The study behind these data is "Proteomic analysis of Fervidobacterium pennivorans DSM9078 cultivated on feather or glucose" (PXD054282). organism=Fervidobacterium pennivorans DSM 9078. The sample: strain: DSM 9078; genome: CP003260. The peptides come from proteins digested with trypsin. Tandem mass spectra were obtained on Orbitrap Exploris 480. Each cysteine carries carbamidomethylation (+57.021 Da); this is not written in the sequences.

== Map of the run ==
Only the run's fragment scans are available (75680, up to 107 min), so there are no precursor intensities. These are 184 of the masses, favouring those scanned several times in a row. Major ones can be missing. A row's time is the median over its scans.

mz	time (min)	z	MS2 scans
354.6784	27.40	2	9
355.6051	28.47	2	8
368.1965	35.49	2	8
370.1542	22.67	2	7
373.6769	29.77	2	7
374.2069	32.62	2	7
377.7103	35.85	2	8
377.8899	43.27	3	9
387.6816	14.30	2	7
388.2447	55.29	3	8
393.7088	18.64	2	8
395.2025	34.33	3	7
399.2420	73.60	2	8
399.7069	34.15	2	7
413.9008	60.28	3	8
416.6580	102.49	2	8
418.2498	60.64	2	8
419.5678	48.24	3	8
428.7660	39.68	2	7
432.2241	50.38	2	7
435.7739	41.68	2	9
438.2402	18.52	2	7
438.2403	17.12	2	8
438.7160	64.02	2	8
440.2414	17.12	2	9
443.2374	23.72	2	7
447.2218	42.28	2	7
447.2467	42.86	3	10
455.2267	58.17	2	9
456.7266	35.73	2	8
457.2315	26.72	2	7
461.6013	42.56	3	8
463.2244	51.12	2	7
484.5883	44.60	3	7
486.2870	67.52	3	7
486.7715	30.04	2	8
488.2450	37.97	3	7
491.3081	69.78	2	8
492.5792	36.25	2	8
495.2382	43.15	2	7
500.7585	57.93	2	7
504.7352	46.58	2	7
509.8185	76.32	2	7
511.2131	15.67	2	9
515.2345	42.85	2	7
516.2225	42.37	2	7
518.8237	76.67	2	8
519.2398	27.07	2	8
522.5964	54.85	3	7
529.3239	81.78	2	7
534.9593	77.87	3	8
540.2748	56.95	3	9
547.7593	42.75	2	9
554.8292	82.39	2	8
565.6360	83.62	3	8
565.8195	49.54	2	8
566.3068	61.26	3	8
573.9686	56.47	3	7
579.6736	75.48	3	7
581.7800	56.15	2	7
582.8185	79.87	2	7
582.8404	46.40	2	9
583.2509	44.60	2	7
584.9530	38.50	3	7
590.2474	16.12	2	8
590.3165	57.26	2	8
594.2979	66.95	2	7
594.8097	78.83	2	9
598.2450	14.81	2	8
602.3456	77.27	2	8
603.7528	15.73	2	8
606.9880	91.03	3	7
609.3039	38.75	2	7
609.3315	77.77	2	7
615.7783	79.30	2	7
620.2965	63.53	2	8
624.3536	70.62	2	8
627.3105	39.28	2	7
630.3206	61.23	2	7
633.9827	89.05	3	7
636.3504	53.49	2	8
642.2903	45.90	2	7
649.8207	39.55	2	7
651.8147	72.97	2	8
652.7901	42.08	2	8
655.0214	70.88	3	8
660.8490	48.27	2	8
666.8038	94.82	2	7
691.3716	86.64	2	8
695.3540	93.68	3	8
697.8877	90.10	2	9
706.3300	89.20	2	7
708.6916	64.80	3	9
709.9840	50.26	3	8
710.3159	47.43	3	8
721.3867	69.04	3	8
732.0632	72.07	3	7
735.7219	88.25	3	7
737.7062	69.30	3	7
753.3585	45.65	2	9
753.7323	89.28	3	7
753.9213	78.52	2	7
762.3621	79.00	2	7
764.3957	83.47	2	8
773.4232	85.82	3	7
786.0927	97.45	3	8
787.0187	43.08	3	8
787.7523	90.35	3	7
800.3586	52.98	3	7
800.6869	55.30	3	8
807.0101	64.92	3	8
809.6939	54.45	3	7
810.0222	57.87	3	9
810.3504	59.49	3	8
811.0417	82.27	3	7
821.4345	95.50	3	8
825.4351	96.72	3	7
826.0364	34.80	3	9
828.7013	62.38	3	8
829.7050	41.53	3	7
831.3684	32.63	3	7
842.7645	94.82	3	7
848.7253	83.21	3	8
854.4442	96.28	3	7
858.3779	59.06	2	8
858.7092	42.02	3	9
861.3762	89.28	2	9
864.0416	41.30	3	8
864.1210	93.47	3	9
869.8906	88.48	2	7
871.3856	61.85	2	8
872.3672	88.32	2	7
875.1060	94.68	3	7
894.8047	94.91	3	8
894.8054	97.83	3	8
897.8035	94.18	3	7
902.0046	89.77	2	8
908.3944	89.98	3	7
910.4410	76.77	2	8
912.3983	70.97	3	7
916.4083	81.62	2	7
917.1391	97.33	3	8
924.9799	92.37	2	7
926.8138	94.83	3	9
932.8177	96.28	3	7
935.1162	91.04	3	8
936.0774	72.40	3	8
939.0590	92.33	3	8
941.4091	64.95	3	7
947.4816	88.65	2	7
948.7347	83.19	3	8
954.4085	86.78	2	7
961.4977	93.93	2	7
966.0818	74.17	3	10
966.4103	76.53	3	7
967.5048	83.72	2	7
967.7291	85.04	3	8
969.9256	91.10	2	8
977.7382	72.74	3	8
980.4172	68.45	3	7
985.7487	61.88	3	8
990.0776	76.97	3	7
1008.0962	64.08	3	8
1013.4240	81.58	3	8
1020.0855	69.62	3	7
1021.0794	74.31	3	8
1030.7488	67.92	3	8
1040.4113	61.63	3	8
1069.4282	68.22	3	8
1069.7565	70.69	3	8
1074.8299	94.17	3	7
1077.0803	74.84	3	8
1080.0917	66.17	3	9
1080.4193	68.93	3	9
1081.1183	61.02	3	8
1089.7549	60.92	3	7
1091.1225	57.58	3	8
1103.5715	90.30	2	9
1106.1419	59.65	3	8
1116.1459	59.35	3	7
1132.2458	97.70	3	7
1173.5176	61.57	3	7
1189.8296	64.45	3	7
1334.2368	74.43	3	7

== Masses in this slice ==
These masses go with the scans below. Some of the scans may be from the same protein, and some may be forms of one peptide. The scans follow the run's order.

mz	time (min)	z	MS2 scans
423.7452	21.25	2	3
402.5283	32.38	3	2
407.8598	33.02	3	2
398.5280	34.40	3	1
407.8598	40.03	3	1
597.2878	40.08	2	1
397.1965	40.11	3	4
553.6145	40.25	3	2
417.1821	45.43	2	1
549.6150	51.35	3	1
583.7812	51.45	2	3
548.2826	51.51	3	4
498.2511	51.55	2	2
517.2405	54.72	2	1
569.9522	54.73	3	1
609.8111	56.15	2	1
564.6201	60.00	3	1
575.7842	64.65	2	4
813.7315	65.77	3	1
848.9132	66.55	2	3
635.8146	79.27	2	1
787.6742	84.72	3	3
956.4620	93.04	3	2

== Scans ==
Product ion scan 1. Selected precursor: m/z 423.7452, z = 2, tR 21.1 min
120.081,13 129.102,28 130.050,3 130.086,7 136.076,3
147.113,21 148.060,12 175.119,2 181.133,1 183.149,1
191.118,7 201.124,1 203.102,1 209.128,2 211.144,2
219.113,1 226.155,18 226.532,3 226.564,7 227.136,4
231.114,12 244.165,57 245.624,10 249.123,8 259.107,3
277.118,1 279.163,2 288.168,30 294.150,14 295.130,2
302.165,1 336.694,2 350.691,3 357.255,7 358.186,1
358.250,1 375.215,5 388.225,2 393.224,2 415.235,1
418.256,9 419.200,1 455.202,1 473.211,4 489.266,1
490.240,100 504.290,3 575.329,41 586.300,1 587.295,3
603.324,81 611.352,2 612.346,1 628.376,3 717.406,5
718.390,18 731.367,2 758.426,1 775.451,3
Fragment ions:
m/z 147.113: y1
m/z 244.165: y2
m/z 628.376: y5
m/z 775.451: y6
m/z 388.225: y6^2
m/z 219.113: b2
m/z 375.215: b3
m/z 490.240: b4
m/z 245.624: b4^2
m/z 603.324: b5
m/z 302.165: b5^2
m/z 350.691: b6^2
m/z 129.102: y1-H2O
m/z 130.086: y1-NH3
m/z 226.155: y2-H2O
m/z 227.136: y2-NH3
m/z 611.352: y5-NH3
m/z 758.426: y6-NH3
m/z 358.186: b3-NH3
m/z 473.211: b4-NH3
m/z 586.300: b5-NH3
m/z 191.118: a2
m/z 575.329: a5
m/z 415.235: precursor-NH3^2
m/z 183.149: int. IP-CO
m/z 211.144: int. IP
m/z 419.200: int. FRD
m/z 120.081: imm(F)
Best hit: AFRDIPK
Estimated confidence: confident, 99%
Protein: S-layer protein (Ferpe_1923, H9UEM9)

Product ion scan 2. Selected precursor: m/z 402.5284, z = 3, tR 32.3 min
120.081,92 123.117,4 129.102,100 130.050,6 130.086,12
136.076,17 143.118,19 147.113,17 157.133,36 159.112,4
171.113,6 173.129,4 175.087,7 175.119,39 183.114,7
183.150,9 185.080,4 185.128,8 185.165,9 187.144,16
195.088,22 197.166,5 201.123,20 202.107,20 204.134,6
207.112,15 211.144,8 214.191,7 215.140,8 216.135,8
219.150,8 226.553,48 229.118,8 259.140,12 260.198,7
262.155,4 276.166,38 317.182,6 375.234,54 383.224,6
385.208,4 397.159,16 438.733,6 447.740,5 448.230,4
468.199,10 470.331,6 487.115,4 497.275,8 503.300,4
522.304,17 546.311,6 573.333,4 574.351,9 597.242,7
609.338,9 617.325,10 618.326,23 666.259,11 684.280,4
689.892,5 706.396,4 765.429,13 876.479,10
Fragment ions:
m/z 175.119: y1
m/z 276.166: y2
m/z 375.234: y3
m/z 522.304: y4
m/z 609.338: y5
m/z 195.088: b2
m/z 397.159: b3
m/z 468.199: b4
m/z 597.242: b5
m/z 684.280: b6
m/z 259.140: y2-NH3
m/z 666.259: b6-H2O
m/z 120.081: imm(F)
Best hit: GHW(+15.99)AESFVTR
Estimated confidence: leaning, 75%
Protein: S-layer protein (Ferpe_1923, H9UEM9), if the peptide is right

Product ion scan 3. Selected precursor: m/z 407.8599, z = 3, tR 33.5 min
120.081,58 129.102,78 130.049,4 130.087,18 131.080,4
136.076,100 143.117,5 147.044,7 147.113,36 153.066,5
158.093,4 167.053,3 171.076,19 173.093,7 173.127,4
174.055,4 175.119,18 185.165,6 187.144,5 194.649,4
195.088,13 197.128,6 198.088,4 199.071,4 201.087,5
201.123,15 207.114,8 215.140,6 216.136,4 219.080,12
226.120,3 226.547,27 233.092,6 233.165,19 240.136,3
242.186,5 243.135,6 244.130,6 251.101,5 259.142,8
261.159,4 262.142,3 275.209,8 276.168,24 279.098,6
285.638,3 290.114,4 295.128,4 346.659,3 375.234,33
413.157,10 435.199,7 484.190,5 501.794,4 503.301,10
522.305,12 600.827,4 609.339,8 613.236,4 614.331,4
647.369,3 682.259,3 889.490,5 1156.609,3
Fragment ions:
m/z 175.119: y1
m/z 276.168: y2
m/z 375.234: y3
m/z 522.305: y4
m/z 609.339: y5
m/z 195.088: b2
m/z 413.157: b3
m/z 484.190: b4
m/z 613.236: b5
m/z 158.093: y1-NH3
m/z 259.142: y2-NH3
m/z 682.259: b6-H2O
m/z 120.081: imm(F)
Best hit: GHW(+31.99)AESFVTR
Estimated confidence: fairly confident, 90%
Protein: S-layer protein (Ferpe_1923, H9UEM9)

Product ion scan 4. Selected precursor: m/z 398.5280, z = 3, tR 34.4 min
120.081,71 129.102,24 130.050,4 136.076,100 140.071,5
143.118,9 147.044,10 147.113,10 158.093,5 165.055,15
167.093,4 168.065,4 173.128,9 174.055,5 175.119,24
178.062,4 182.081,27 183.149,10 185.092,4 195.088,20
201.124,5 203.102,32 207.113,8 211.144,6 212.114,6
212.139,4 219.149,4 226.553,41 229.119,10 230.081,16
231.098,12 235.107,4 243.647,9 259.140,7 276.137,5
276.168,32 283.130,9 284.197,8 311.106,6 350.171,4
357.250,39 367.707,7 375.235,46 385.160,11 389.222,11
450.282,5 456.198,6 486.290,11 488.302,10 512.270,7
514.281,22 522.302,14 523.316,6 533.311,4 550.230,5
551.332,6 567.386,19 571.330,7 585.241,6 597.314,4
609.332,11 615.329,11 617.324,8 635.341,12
Relative to scan 3, this peptide measures about 28.00 Da lighter. The peaks in common include that scan's b2, y1, y2, y3, y4 and y5. Shifted by that mass: scan 3's b3 to 385.160, b4 to 456.198, b5 to 585.241.
Fragment ions:
m/z 175.119: y1
m/z 276.168: y2
m/z 375.235: y3
m/z 522.302: y4
m/z 609.332: y5
m/z 195.088: b2
m/z 385.160: b3
m/z 456.198: b4
m/z 585.241: b5
m/z 158.093: y1-NH3
m/z 259.140: y2-NH3
m/z 167.093: a2
m/z 120.081: imm(F)
Best hit: GHW(+3.99)AESFVTR
Estimated confidence: fairly confident, 90%
Protein: S-layer protein (Ferpe_1923, H9UEM9)

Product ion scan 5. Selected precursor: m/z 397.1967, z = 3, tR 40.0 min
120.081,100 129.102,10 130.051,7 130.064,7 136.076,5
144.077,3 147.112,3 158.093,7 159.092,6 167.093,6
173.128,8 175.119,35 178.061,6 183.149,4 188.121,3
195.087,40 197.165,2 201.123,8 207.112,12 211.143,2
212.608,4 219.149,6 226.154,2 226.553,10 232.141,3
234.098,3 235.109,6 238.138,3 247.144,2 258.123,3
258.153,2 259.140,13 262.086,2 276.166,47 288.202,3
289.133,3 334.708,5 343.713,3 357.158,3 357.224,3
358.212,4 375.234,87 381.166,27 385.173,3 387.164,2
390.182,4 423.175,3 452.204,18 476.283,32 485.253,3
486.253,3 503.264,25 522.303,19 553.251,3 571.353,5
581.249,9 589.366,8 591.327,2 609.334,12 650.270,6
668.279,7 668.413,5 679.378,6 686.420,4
Relative to scan 4, this peptide measures about 3.99 Da lighter. The peaks in common include scan 4's b2, y1, y2, y3, y4 and y5. Shifted by that mass: scan 4's b3 to 381.166, b4 to 452.204, b5 to 581.249.
Fragment ions:
m/z 175.119: y1
m/z 276.166: y2
m/z 375.234: y3
m/z 188.121: y3^2
m/z 522.303: y4
m/z 609.334: y5
m/z 195.087: b2
m/z 381.166: b3
m/z 452.204: b4
m/z 581.249: b5
m/z 668.279: b6
m/z 158.093: y1-NH3
m/z 258.153: y2-H2O
m/z 259.140: y2-NH3
m/z 357.224: y3-H2O
m/z 358.212: y3-NH3
m/z 591.327: y5-H2O
m/z 650.270: b6-H2O
m/z 167.093: a2
m/z 553.251: a5
m/z 173.128: int. VT-CO
m/z 201.123: int. VT
m/z 207.112: int. SF-CO
m/z 219.149: int. FV-CO
m/z 235.109: int. SF
m/z 247.144: int. FV
m/z 258.123: int. WA
m/z 387.164: int. WAE
m/z 120.081: imm(F)
m/z 159.092: imm(W)
Best hit: GHWAESFVTR
Estimated confidence: confident, 99%
Protein: S-layer protein (Ferpe_1923, H9UEM9)
Likely also present: KCTLPLTSIR (3+), giving y2 288.202, b2 289.133, b3 390.182, y4 476.283, b4 503.264, y5 589.366, y6 686.420

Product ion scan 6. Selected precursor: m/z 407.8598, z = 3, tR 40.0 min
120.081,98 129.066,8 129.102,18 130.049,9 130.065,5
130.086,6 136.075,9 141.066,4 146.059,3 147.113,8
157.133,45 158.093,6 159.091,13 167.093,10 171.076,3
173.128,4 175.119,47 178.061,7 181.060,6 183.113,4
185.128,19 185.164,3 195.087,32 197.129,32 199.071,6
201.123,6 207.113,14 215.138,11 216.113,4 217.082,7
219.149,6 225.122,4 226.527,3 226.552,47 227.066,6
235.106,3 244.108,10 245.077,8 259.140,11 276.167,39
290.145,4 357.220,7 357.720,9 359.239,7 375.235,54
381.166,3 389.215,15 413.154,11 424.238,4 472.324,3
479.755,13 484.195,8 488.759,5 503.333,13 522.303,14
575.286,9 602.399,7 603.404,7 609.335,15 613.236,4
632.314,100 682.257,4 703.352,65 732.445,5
Same precursor as scan 3, but 7 min later. The peaks in common include that scan's b3, b4, b5, y1, y2, y3, y4 and y5.
Fragment ions:
m/z 175.119: y1
m/z 276.167: y2
m/z 375.235: y3
m/z 522.303: y4
m/z 609.335: y5
m/z 195.087: b2
m/z 413.154: b3
m/z 484.195: b4
m/z 613.236: b5
m/z 158.093: y1-NH3
m/z 259.140: y2-NH3
m/z 682.257: b6-H2O
m/z 167.093: a2
m/z 120.081: imm(F)
m/z 159.091: imm(W)
Best hit: GHW(+31.99)AESFVTR
Estimated confidence: fairly confident, 90%
Protein: S-layer protein (Ferpe_1923, H9UEM9)

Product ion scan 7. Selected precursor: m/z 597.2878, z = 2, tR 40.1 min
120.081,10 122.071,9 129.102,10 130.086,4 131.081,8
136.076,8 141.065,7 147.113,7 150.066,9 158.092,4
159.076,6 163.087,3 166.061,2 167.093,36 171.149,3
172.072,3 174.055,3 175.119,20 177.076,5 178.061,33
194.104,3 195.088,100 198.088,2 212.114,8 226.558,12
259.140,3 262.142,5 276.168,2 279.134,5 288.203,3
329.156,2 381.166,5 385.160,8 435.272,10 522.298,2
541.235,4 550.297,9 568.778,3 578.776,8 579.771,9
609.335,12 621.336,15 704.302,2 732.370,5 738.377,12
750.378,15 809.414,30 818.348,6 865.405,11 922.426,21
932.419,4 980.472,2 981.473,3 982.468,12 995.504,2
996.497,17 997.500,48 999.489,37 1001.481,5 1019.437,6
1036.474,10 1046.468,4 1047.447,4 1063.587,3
Same neutral mass as scan 4, in a different charge state, but 6 min later. The peaks in common include that scan's b2, b3, y1, y2, y4 and y5.
Fragment ions:
m/z 175.119: y1
m/z 276.168: y2
m/z 522.298: y4
m/z 609.335: y5
m/z 738.377: y6
m/z 809.414: y7
m/z 999.489: y8
m/z 568.778: y9^2
m/z 195.088: b2
m/z 385.160: b3
m/z 158.092: y1-NH3
m/z 259.140: y2-NH3
m/z 981.473: y8-H2O
m/z 982.468: y8-NH3
m/z 177.076: b2-H2O
m/z 167.093: a2
m/z 120.081: imm(F)
Best hit: GHW(+3.99)AESFVTR
Estimated confidence: fairly confident, 90%
Protein: S-layer protein (Ferpe_1923, H9UEM9)

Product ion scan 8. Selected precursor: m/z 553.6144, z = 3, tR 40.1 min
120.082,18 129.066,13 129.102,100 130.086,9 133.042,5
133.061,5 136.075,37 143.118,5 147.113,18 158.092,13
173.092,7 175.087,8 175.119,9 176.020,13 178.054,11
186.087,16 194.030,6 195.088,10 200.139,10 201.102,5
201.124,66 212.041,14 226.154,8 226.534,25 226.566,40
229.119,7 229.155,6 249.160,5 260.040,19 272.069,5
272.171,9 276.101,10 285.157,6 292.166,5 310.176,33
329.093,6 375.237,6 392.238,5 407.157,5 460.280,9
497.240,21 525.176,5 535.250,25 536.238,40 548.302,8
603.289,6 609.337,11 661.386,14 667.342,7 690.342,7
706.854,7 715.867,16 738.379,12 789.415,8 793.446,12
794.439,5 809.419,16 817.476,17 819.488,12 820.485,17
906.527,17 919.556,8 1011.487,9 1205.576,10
Against scan 5, this peptide measures about 469.25 Da heavier. The peaks in common include that scan's y1, y3 and y5.
Fragment ions:
m/z 175.119: y1
m/z 375.237: y3
m/z 609.337: y5
m/z 738.379: y6
m/z 809.419: y7
m/z 1011.487: y8
m/z 1205.576: y10
m/z 603.289: y10^2
m/z 667.342: y11^2
m/z 715.867: y12^2
m/z 229.119: b2
m/z 158.092: y1-NH3
m/z 497.240: y8-H2O^2
m/z 706.854: y12-H2O^2
m/z 201.124: a2
m/z 120.082: imm(F)
Best hit: DIPKGHW(+15.99)AESFVTR
Estimated confidence: leaning, 75%
Protein: S-layer protein (Ferpe_1923, H9UEM9), if the peptide is right

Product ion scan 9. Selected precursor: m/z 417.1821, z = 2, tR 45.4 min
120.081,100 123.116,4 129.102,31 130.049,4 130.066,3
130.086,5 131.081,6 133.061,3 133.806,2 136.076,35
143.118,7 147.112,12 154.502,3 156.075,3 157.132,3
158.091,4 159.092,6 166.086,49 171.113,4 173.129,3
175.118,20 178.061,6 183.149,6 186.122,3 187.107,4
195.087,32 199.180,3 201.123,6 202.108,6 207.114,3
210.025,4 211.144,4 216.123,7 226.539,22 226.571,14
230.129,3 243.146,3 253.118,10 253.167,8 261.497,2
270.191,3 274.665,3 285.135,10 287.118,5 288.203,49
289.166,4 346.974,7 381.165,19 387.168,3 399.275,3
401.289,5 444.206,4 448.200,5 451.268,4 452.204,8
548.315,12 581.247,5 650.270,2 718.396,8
Against scan 5, this peptide measures about 356.22 Da lighter. Recurring here: that scan's b2, b3, b4 and b5. Moved by the same mass: that scan's y4 to 166.086 (y1 here), y5 to 253.118 (y2 here).
Fragment ions:
m/z 166.086: y1
m/z 253.118: y2
m/z 195.087: b2
m/z 381.165: b3
m/z 452.204: b4
m/z 581.247: b5
m/z 650.270: b6-H2O
m/z 387.168: int. WAE
m/z 120.081: imm(F)
m/z 159.092: imm(W)
Best hit: GHWAESF
Estimated confidence: fairly confident, 95%
Protein: S-layer protein (Ferpe_1923, H9UEM9)

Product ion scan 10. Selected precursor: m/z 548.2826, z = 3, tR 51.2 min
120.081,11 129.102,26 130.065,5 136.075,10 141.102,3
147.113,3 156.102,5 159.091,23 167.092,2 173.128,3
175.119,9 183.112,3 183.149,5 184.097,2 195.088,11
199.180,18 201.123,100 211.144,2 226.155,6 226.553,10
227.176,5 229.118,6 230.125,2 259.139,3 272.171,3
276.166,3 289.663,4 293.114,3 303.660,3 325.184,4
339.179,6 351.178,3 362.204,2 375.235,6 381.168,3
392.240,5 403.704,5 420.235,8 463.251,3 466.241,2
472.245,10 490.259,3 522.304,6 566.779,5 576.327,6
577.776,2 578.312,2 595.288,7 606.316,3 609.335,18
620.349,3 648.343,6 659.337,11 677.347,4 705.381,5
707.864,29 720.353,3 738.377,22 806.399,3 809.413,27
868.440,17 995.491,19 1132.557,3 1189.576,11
Against scan 5, the neutral mass is about 453.26 Da heavier. The peaks in common include that scan's y1, y2, y3, y4 and y5. Shifted by that mass: that scan's b2 to 648.343 (b6 here).
Fragment ions:
m/z 175.119: y1
m/z 276.166: y2
m/z 375.235: y3
m/z 522.304: y4
m/z 609.335: y5
m/z 738.377: y6
m/z 809.413: y7
m/z 995.491: y8
m/z 1132.557: y9
m/z 566.779: y9^2
m/z 1189.576: y10
m/z 595.288: y10^2
m/z 659.337: y11^2
m/z 707.864: y12^2
m/z 472.245: y12^3
m/z 229.118: b2
m/z 648.343: b6
m/z 259.139: y2-NH3
m/z 201.123: a2
m/z 620.349: a6
m/z 167.092: int. GH-CO
m/z 183.149: int. IP-CO
m/z 195.088: int. GH
m/z 211.144: int. IP
m/z 226.155: int. PK
m/z 381.168: int. GHW
m/z 420.235: int. PKGH
m/z 606.316: int. PKGHW
m/z 677.347: int. PKGHWA
m/z 120.081: imm(F)
m/z 159.091: imm(W)
Best hit: DIPKGHWAESFVTR
Estimated confidence: confident, 99%
Protein: S-layer protein (Ferpe_1923, H9UEM9)

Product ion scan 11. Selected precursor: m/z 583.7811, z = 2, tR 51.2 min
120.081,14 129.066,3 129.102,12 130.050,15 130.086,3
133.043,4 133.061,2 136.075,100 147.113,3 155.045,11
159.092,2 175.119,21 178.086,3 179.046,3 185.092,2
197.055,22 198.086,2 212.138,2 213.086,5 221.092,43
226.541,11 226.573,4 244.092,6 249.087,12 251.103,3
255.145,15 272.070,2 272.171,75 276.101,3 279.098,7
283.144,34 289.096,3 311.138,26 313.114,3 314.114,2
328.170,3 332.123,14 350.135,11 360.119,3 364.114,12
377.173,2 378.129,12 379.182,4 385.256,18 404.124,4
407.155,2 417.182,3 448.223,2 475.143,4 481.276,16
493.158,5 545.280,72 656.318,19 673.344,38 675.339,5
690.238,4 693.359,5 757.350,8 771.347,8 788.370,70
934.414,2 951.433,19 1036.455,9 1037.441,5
Fragment ions:
m/z 147.113: y1
m/z 448.223: y4
m/z 545.280: y5
m/z 757.350: y7
m/z 379.182: y7^2
m/z 311.138: b2
m/z 129.102: y1-H2O
m/z 130.086: y1-NH3
m/z 481.276: y5-CH4SO
m/z 693.359: y7-CH4SO
m/z 283.144: a2
m/z 120.081: imm(F)
m/z 136.075: imm(Y)
Best hit: FYVPDPPGM(+15.99)K
Estimated confidence: confident, 98%
Protein: Uncharacterized protein (Ferpe_2049, H9UF03)

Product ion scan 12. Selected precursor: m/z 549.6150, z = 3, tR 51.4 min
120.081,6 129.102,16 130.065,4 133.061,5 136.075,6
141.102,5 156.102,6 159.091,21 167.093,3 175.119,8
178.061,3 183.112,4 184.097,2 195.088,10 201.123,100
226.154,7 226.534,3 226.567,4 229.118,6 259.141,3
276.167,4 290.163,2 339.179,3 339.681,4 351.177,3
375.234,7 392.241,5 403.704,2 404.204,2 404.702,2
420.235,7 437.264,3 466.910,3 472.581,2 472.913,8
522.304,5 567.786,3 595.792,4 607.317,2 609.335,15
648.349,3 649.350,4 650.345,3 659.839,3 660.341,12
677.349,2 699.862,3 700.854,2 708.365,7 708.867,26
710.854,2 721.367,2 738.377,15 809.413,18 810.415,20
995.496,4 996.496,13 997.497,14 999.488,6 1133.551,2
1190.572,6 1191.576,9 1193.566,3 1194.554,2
Relative to scan 10, this peptide measures about 4.00 Da heavier. Recurring here: that scan's b6, y1, y2, y3, y4, y5, y6 and y7. Shifted by that mass: that scan's y8 to 999.488, y10 to 1193.566.
Fragment ions:
m/z 175.119: y1
m/z 276.167: y2
m/z 375.234: y3
m/z 522.304: y4
m/z 609.335: y5
m/z 738.377: y6
m/z 809.413: y7
m/z 999.488: y8
m/z 1193.566: y10
m/z 229.118: b2
m/z 648.349: b6
m/z 259.141: y2-NH3
m/z 700.854: y12-H2O^2
m/z 201.123: a2
m/z 167.093: int. GH-CO
m/z 195.088: int. GH
m/z 226.154: int. PK
m/z 420.235: int. PKGH
m/z 120.081: imm(F)
m/z 159.091: imm(W)
Best hit: DIPKGHW(+3.99)AESFVTR
Estimated confidence: fairly confident, 90%
Protein: S-layer protein (Ferpe_1923, H9UEM9)

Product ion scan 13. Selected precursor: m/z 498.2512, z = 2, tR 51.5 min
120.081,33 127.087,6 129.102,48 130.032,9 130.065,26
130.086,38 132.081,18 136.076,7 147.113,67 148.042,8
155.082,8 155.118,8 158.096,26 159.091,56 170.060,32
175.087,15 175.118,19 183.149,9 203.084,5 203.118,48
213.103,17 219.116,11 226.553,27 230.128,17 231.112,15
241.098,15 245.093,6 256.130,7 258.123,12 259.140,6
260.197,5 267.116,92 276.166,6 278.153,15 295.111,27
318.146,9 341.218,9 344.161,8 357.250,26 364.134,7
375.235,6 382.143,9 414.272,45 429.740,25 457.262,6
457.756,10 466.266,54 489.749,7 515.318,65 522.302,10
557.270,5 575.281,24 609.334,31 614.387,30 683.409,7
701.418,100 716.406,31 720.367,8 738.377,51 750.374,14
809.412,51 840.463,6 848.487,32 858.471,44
Relative to scan 5, this peptide measures about 194.08 Da lighter. Shared peaks include that scan's y1, y2, y3, y4 and y5. Shifted by that mass: scan 5's b4 to 258.123 (b2 here).
Fragment ions:
m/z 175.118: y1
m/z 276.166: y2
m/z 375.235: y3
m/z 522.302: y4
m/z 609.334: y5
m/z 738.377: y6
m/z 809.412: y7
m/z 258.123: b2
m/z 259.140: y2-NH3
m/z 720.367: y6-H2O
m/z 230.128: a2
m/z 120.081: imm(F)
m/z 159.091: imm(W)
Best hit: WAESFVTR
Estimated confidence: confident, 99%
Protein: S-layer protein (Ferpe_1923, H9UEM9)

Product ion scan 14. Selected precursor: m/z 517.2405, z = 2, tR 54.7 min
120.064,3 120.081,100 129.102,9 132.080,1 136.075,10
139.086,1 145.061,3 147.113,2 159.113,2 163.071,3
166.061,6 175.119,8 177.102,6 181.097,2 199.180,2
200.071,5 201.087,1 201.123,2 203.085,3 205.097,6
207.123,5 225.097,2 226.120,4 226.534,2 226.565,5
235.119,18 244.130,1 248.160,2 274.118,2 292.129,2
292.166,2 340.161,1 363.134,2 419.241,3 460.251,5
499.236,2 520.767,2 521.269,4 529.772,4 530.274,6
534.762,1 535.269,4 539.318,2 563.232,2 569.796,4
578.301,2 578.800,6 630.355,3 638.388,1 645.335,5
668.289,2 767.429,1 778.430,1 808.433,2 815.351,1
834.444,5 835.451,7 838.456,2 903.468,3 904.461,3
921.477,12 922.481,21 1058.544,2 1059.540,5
Fragment ions: none
Best hit: unknown

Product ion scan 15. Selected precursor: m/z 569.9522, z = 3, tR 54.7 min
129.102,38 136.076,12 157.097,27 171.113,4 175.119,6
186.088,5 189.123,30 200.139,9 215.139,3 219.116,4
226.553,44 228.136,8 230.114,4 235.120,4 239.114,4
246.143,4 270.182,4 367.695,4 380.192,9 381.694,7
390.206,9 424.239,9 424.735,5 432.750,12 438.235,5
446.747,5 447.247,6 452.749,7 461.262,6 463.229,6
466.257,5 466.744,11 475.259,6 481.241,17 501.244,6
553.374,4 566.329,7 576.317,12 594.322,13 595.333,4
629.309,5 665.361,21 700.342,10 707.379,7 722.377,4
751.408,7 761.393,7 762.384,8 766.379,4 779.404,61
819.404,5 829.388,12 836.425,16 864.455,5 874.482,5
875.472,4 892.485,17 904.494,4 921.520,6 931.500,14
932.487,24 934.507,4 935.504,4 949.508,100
Fragment ions:
m/z 175.119: y1
m/z 501.244: y3
m/z 629.309: y4
m/z 700.342: y5
m/z 829.388: y6
m/z 766.379: b6
m/z 463.229: y7-NH3^2
m/z 722.377: y11-H2O^2
m/z 219.116: a2
m/z 136.076: imm(Y)
Best hit: M(+15.99)VDKLYIEAQYYR
Estimated confidence: fairly confident, 90%
Protein: Uncharacterized protein (Ferpe_2049, H9UF03)

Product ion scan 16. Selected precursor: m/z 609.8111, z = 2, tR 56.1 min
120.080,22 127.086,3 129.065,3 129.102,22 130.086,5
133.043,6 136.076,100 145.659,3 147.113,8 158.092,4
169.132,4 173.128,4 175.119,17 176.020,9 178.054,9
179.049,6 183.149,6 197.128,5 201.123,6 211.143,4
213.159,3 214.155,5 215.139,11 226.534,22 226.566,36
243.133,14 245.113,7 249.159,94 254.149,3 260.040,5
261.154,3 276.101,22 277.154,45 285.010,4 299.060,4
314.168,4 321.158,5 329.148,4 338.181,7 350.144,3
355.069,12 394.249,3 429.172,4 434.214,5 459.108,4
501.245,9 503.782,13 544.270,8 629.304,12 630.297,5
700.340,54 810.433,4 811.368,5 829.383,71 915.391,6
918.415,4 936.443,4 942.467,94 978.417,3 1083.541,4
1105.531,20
Compared with scan 15, this peptide measures about 489.23 Da lighter. Recurring here: that scan's y1, y3, y4, y5 and y6. Shifted by that mass: that scan's b6 to 277.154 (b2 here).
Fragment ions:
m/z 175.119: y1
m/z 338.181: y2
m/z 501.245: y3
m/z 629.304: y4
m/z 700.340: y5
m/z 829.383: y6
m/z 942.467: y7
m/z 1105.531: y8
m/z 277.154: b2
m/z 158.092: y1-NH3
m/z 321.158: y2-NH3
m/z 811.368: y6-H2O
m/z 249.159: a2
m/z 215.139: int. IE-CO
m/z 243.133: int. IE
m/z 314.168: int. IEA
m/z 329.148: int. EAQ
m/z 136.076: imm(Y)
Best hit: LYIEAQYYR
Estimated confidence: confident, 99%
Protein: Uncharacterized protein (Ferpe_2049, H9UF03)

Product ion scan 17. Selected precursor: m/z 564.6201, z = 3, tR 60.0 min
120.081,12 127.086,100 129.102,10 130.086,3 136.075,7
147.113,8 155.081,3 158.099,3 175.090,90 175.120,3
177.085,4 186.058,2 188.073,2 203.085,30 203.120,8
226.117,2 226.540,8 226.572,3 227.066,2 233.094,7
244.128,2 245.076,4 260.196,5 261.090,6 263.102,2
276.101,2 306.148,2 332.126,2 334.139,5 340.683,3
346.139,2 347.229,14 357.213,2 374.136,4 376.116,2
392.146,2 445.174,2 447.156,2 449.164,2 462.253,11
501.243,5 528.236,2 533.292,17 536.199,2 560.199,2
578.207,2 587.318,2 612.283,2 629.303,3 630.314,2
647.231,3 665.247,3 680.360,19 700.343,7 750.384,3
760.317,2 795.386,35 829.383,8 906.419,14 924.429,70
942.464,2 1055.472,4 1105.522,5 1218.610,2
Relative to scan 15, the neutral mass is about 16.00 Da lighter. Recurring here: scan 15's y1, y3, y4, y5 and y6. Shifted by that mass: that scan's b6 to 750.384.
Fragment ions:
m/z 175.120: y1
m/z 501.243: y3
m/z 629.303: y4
m/z 700.343: y5
m/z 829.383: y6
m/z 942.464: y7
m/z 1105.522: y8
m/z 1218.610: y9
m/z 346.139: b3
m/z 587.318: b5
m/z 750.384: b6
m/z 612.283: y4-NH3
m/z 203.120: a2
m/z 136.075: imm(Y)
Best hit: MVDKLYIEAQYYR
Estimated confidence: fairly confident, 90%
Protein: Uncharacterized protein (Ferpe_2049, H9UF03)

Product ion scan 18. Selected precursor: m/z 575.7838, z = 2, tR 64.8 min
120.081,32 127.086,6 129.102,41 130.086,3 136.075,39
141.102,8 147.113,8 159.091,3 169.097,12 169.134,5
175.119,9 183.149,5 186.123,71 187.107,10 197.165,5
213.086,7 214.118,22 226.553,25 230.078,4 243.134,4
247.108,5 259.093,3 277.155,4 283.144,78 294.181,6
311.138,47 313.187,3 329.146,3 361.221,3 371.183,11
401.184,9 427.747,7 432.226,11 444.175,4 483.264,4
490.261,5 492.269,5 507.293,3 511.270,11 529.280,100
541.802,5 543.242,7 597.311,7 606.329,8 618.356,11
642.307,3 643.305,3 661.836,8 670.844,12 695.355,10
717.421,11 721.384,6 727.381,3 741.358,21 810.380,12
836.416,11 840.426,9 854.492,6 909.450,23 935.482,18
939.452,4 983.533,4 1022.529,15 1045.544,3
Against scan 11, the neutral mass is about 15.99 Da lighter. The peaks in common include that scan's b2 and y1. Shifted by that mass, divided by the ion's charge: that scan's y4 to 432.226, y5 to 529.280, y7 to 741.358, y7^2 to 371.183.
Fragment ions:
m/z 147.113: y1
m/z 432.226: y4
m/z 529.280: y5
m/z 741.358: y7
m/z 371.183: y7^2
m/z 840.426: y8
m/z 311.138: b2
m/z 129.102: y1-H2O
m/z 130.086: y1-NH3
m/z 283.144: a2
m/z 213.086: int. PD
m/z 120.081: imm(F)
m/z 136.075: imm(Y)
Best hit: FYVPDPPGMK
Estimated confidence: confident, 99%
Protein: Uncharacterized protein (Ferpe_2049, H9UF03)
Likely also present: KLVDMIFER (2+), giving y1 175.119, y5 695.355, y6 810.380, y7 909.450, y8 1022.529

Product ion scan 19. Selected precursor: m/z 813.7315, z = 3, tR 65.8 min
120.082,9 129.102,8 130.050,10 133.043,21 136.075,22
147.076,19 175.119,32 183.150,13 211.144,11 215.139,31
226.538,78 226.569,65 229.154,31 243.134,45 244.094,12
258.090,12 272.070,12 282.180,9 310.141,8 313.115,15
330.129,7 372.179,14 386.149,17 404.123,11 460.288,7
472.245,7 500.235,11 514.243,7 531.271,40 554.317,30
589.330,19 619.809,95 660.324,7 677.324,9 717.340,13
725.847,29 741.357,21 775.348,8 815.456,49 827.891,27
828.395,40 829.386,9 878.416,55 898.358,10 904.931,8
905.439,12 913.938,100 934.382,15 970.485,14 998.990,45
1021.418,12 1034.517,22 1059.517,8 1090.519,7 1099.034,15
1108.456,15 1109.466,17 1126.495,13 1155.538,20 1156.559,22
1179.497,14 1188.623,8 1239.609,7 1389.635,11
Fragment ions:
m/z 175.119: y1
m/z 460.288: y4
m/z 589.330: y5
m/z 619.809: y11^2
m/z 677.324: y12^2
m/z 725.847: y13^2
m/z 827.891: y15^2
m/z 878.416: y16^2
m/z 913.938: y17^2
m/z 970.485: y18^2
m/z 998.990: y19^2
m/z 1034.517: y20^2
m/z 1099.034: y21^2
m/z 243.134: b2
m/z 372.179: b3
m/z 500.235: b5
m/z 717.340: y13-NH3^2
m/z 904.931: y17-H2O^2
m/z 1090.519: y21-NH3^2
m/z 215.139: a2
m/z 330.129: int. EEA
m/z 120.082: imm(F)
m/z 136.075: imm(Y)
m/z 828.395: y15^2 iso1
m/z 905.439: y17-H2O^2 iso1
Best hit: LEEAGIATGFPDGTYRGDEAITR
Estimated confidence: confident, 99%
Protein: S-layer protein (Ferpe_1923, H9UEM9)

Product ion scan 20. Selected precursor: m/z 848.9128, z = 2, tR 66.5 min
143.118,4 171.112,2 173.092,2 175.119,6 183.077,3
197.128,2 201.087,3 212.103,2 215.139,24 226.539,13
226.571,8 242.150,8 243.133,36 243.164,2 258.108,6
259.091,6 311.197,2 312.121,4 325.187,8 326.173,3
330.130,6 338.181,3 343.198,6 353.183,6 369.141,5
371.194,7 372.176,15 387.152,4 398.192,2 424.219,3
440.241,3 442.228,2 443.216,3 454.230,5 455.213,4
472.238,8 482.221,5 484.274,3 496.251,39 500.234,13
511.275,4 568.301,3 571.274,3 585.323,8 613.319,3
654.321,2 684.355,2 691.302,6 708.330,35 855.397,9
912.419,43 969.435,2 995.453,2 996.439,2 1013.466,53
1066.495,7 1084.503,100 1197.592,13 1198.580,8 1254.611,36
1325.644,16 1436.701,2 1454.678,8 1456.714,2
Relative to scan 19, the neutral mass is about 742.36 Da lighter. Shared peaks include scan 19's b2, b3, b5 and y1.
Fragment ions:
m/z 175.119: y1
m/z 338.181: y2
m/z 496.251: y4
m/z 708.330: y6
m/z 855.397: y7
m/z 912.419: y8
m/z 1013.466: y9
m/z 1084.503: y10
m/z 1197.592: y11
m/z 1254.611: y12
m/z 1325.644: y13
m/z 1454.678: y14
m/z 243.133: b2
m/z 372.176: b3
m/z 443.216: b4
m/z 500.234: b5
m/z 613.319: b6
m/z 684.355: b7
m/z 691.302: y6-NH3
m/z 995.453: y9-H2O
m/z 996.439: y9-NH3
m/z 1066.495: y10-H2O
m/z 654.321: y13-H2O^2
m/z 482.221: b5-H2O
m/z 215.139: a2
m/z 472.238: a5
m/z 585.323: a6
m/z 143.118: int. GI-CO
m/z 171.112: int. GI
m/z 173.092: int. AT
m/z 183.077: int. EA-H2O
m/z 201.087: int. EA
m/z 242.150: int. AGI
m/z 258.108: int. EAG
m/z 259.091: int. EE
m/z 312.121: int. EEA-H2O
m/z 330.130: int. EEA
m/z 343.198: int. GIAT
m/z 371.194: int. EAGI
m/z 387.152: int. EEAG
Best hit: LEEAGIATGFPDGTYR
Estimated confidence: confident, 99%
Protein: S-layer protein (Ferpe_1923, H9UEM9)

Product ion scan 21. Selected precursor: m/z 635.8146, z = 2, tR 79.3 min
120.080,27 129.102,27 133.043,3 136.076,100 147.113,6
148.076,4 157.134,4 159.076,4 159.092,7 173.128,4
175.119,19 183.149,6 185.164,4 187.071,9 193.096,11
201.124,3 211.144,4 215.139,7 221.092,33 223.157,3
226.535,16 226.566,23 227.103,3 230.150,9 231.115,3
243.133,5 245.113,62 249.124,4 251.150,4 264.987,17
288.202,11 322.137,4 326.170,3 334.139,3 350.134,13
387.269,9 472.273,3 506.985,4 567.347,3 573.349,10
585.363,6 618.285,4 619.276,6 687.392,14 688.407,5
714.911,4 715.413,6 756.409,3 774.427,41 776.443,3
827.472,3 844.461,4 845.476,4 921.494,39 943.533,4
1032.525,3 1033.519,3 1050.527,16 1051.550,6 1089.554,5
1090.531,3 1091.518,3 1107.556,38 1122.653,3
Fragment ions:
m/z 175.119: y1
m/z 288.202: y2
m/z 387.269: y3
m/z 573.349: y4
m/z 687.392: y5
m/z 774.427: y6
m/z 921.494: y7
m/z 1050.527: y8
m/z 1107.556: y9
m/z 221.092: b2
m/z 350.134: b3
m/z 756.409: y6-H2O
m/z 1032.525: y8-H2O
m/z 1089.554: y9-H2O
m/z 1090.531: y9-NH3
m/z 193.096: a2
m/z 322.137: a3
m/z 159.076: int. GE-CO
m/z 187.071: int. GE
m/z 334.139: int. GEF
m/z 120.080: imm(F)
m/z 136.076: imm(Y)
m/z 159.092: imm(W)
Best hit: YGEFSNWVLR
Estimated confidence: confident, 99%
Protein: Uncharacterized protein (Ferpe_2049, H9UF03)

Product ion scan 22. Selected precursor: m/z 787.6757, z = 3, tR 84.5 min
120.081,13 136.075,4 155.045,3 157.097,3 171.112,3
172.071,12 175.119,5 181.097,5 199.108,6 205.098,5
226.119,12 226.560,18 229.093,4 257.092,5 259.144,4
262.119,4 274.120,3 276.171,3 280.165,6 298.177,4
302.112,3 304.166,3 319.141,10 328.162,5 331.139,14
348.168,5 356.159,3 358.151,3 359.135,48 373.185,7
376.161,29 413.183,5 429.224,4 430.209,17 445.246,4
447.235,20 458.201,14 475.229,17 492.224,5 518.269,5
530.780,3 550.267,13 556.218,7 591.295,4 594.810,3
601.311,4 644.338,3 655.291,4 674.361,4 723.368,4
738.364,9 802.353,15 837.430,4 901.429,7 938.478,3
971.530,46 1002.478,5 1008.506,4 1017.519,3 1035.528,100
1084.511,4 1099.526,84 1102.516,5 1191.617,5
Fragment ions: none
Best hit: none found
Some peaks fit a peptide that may have been co-isolated: GNFGVPTVFVSM(+15.99)M(+15.99)R (2+), giving b2 172.071, y1 175.119, b3 319.141, b4 376.161, b5 475.229, y4 556.218, y5 655.291, y6 802.353, y7 901.429, y8 1002.478, y9 1099.526

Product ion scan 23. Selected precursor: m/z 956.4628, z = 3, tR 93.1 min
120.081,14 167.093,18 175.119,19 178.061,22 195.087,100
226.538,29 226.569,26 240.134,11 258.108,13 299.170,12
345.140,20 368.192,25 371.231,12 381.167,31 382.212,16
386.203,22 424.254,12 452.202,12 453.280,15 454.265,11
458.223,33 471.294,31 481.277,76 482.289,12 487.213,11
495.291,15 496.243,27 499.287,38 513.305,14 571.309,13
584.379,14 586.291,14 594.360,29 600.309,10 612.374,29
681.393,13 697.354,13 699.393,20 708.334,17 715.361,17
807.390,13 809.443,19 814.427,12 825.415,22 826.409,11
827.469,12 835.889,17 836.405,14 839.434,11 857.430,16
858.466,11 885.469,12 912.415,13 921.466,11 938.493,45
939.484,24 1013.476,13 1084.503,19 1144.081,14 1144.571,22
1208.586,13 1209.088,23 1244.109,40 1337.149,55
Relative to scan 20, this peptide measures about 1170.56 Da heavier. Recurring here: scan 20's y1, y4, y6, y8, y9 and y10.
Fragment ions:
m/z 175.119: y1
m/z 496.243: y4
m/z 708.334: y6
m/z 912.415: y8
m/z 1013.476: y9
m/z 1084.503: y10
m/z 1144.081: y21^2
m/z 1208.586: y22^2
m/z 1244.109: y23^2
m/z 1337.149: y24^2
m/z 195.087: b2
m/z 381.167: b3
m/z 452.202: b4
m/z 586.291: b10^2
m/z 807.390: b14^2
m/z 835.889: b15^2
m/z 167.093: a2
m/z 258.108: int. EAG
m/z 120.081: imm(F)
m/z 1209.088: y22^2 iso1
Best hit: GHWAESFVTRLEEAGIATGFPDGTYR
Estimated confidence: confident, 99%
Protein: S-layer protein (Ferpe_1923, H9UEM9)

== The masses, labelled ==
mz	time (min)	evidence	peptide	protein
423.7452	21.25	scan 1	AFRDIPK	S-layer protein (H9UEM9)
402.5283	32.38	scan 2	GHW(+15.99)AESFVTR (uncertain)	S-layer protein (H9UEM9), if the peptide is right
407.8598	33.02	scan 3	GHW(+31.99)AESFVTR	S-layer protein (H9UEM9)
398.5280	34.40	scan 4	GHW(+3.99)AESFVTR	S-layer protein (H9UEM9)
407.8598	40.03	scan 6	GHW(+31.99)AESFVTR	S-layer protein (H9UEM9)
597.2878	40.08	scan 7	GHW(+3.99)AESFVTR	S-layer protein (H9UEM9)
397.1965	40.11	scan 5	GHWAESFVTR	S-layer protein (H9UEM9)
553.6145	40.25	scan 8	DIPKGHW(+15.99)AESFVTR (uncertain)	S-layer protein (H9UEM9), if the peptide is right
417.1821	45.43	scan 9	GHWAESF	S-layer protein (H9UEM9)
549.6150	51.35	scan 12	DIPKGHW(+3.99)AESFVTR	S-layer protein (H9UEM9)
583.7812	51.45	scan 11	FYVPDPPGM(+15.99)K	Uncharacterized protein (H9UF03)
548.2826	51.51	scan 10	DIPKGHWAESFVTR	S-layer protein (H9UEM9)
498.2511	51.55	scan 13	WAESFVTR	S-layer protein (H9UEM9)
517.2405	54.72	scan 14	unknown	-
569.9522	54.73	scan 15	M(+15.99)VDKLYIEAQYYR	Uncharacterized protein (H9UF03)
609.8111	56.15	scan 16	LYIEAQYYR	Uncharacterized protein (H9UF03)
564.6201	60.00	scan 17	MVDKLYIEAQYYR	Uncharacterized protein (H9UF03)
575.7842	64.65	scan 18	FYVPDPPGMK	Uncharacterized protein (H9UF03)
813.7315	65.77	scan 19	LEEAGIATGFPDGTYRGDEAITR	S-layer protein (H9UEM9)
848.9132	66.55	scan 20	LEEAGIATGFPDGTYR	S-layer protein (H9UEM9)
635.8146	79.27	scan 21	YGEFSNWVLR	Uncharacterized protein (H9UF03)
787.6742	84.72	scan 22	unknown	-
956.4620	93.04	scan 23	GHWAESFVTRLEEAGIATGFPDGTYR	S-layer protein (H9UEM9)

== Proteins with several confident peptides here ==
- Scans 1, 3, 4, 5, 6, 7, 9, 10, 12, 13, 19, 20 and 23: 8 peptides of S-layer protein (Ferpe_1923, H9UEM9). These scans cover residues 20-59 of its 429 residues. Scans 2 and 8 may belong here too.
- Scans 11, 15, 16, 17, 18 and 21: 4 peptides of Uncharacterized protein (Ferpe_2049, H9UF03). These scans cover residues 29-38 and 132-154 of its 168 residues.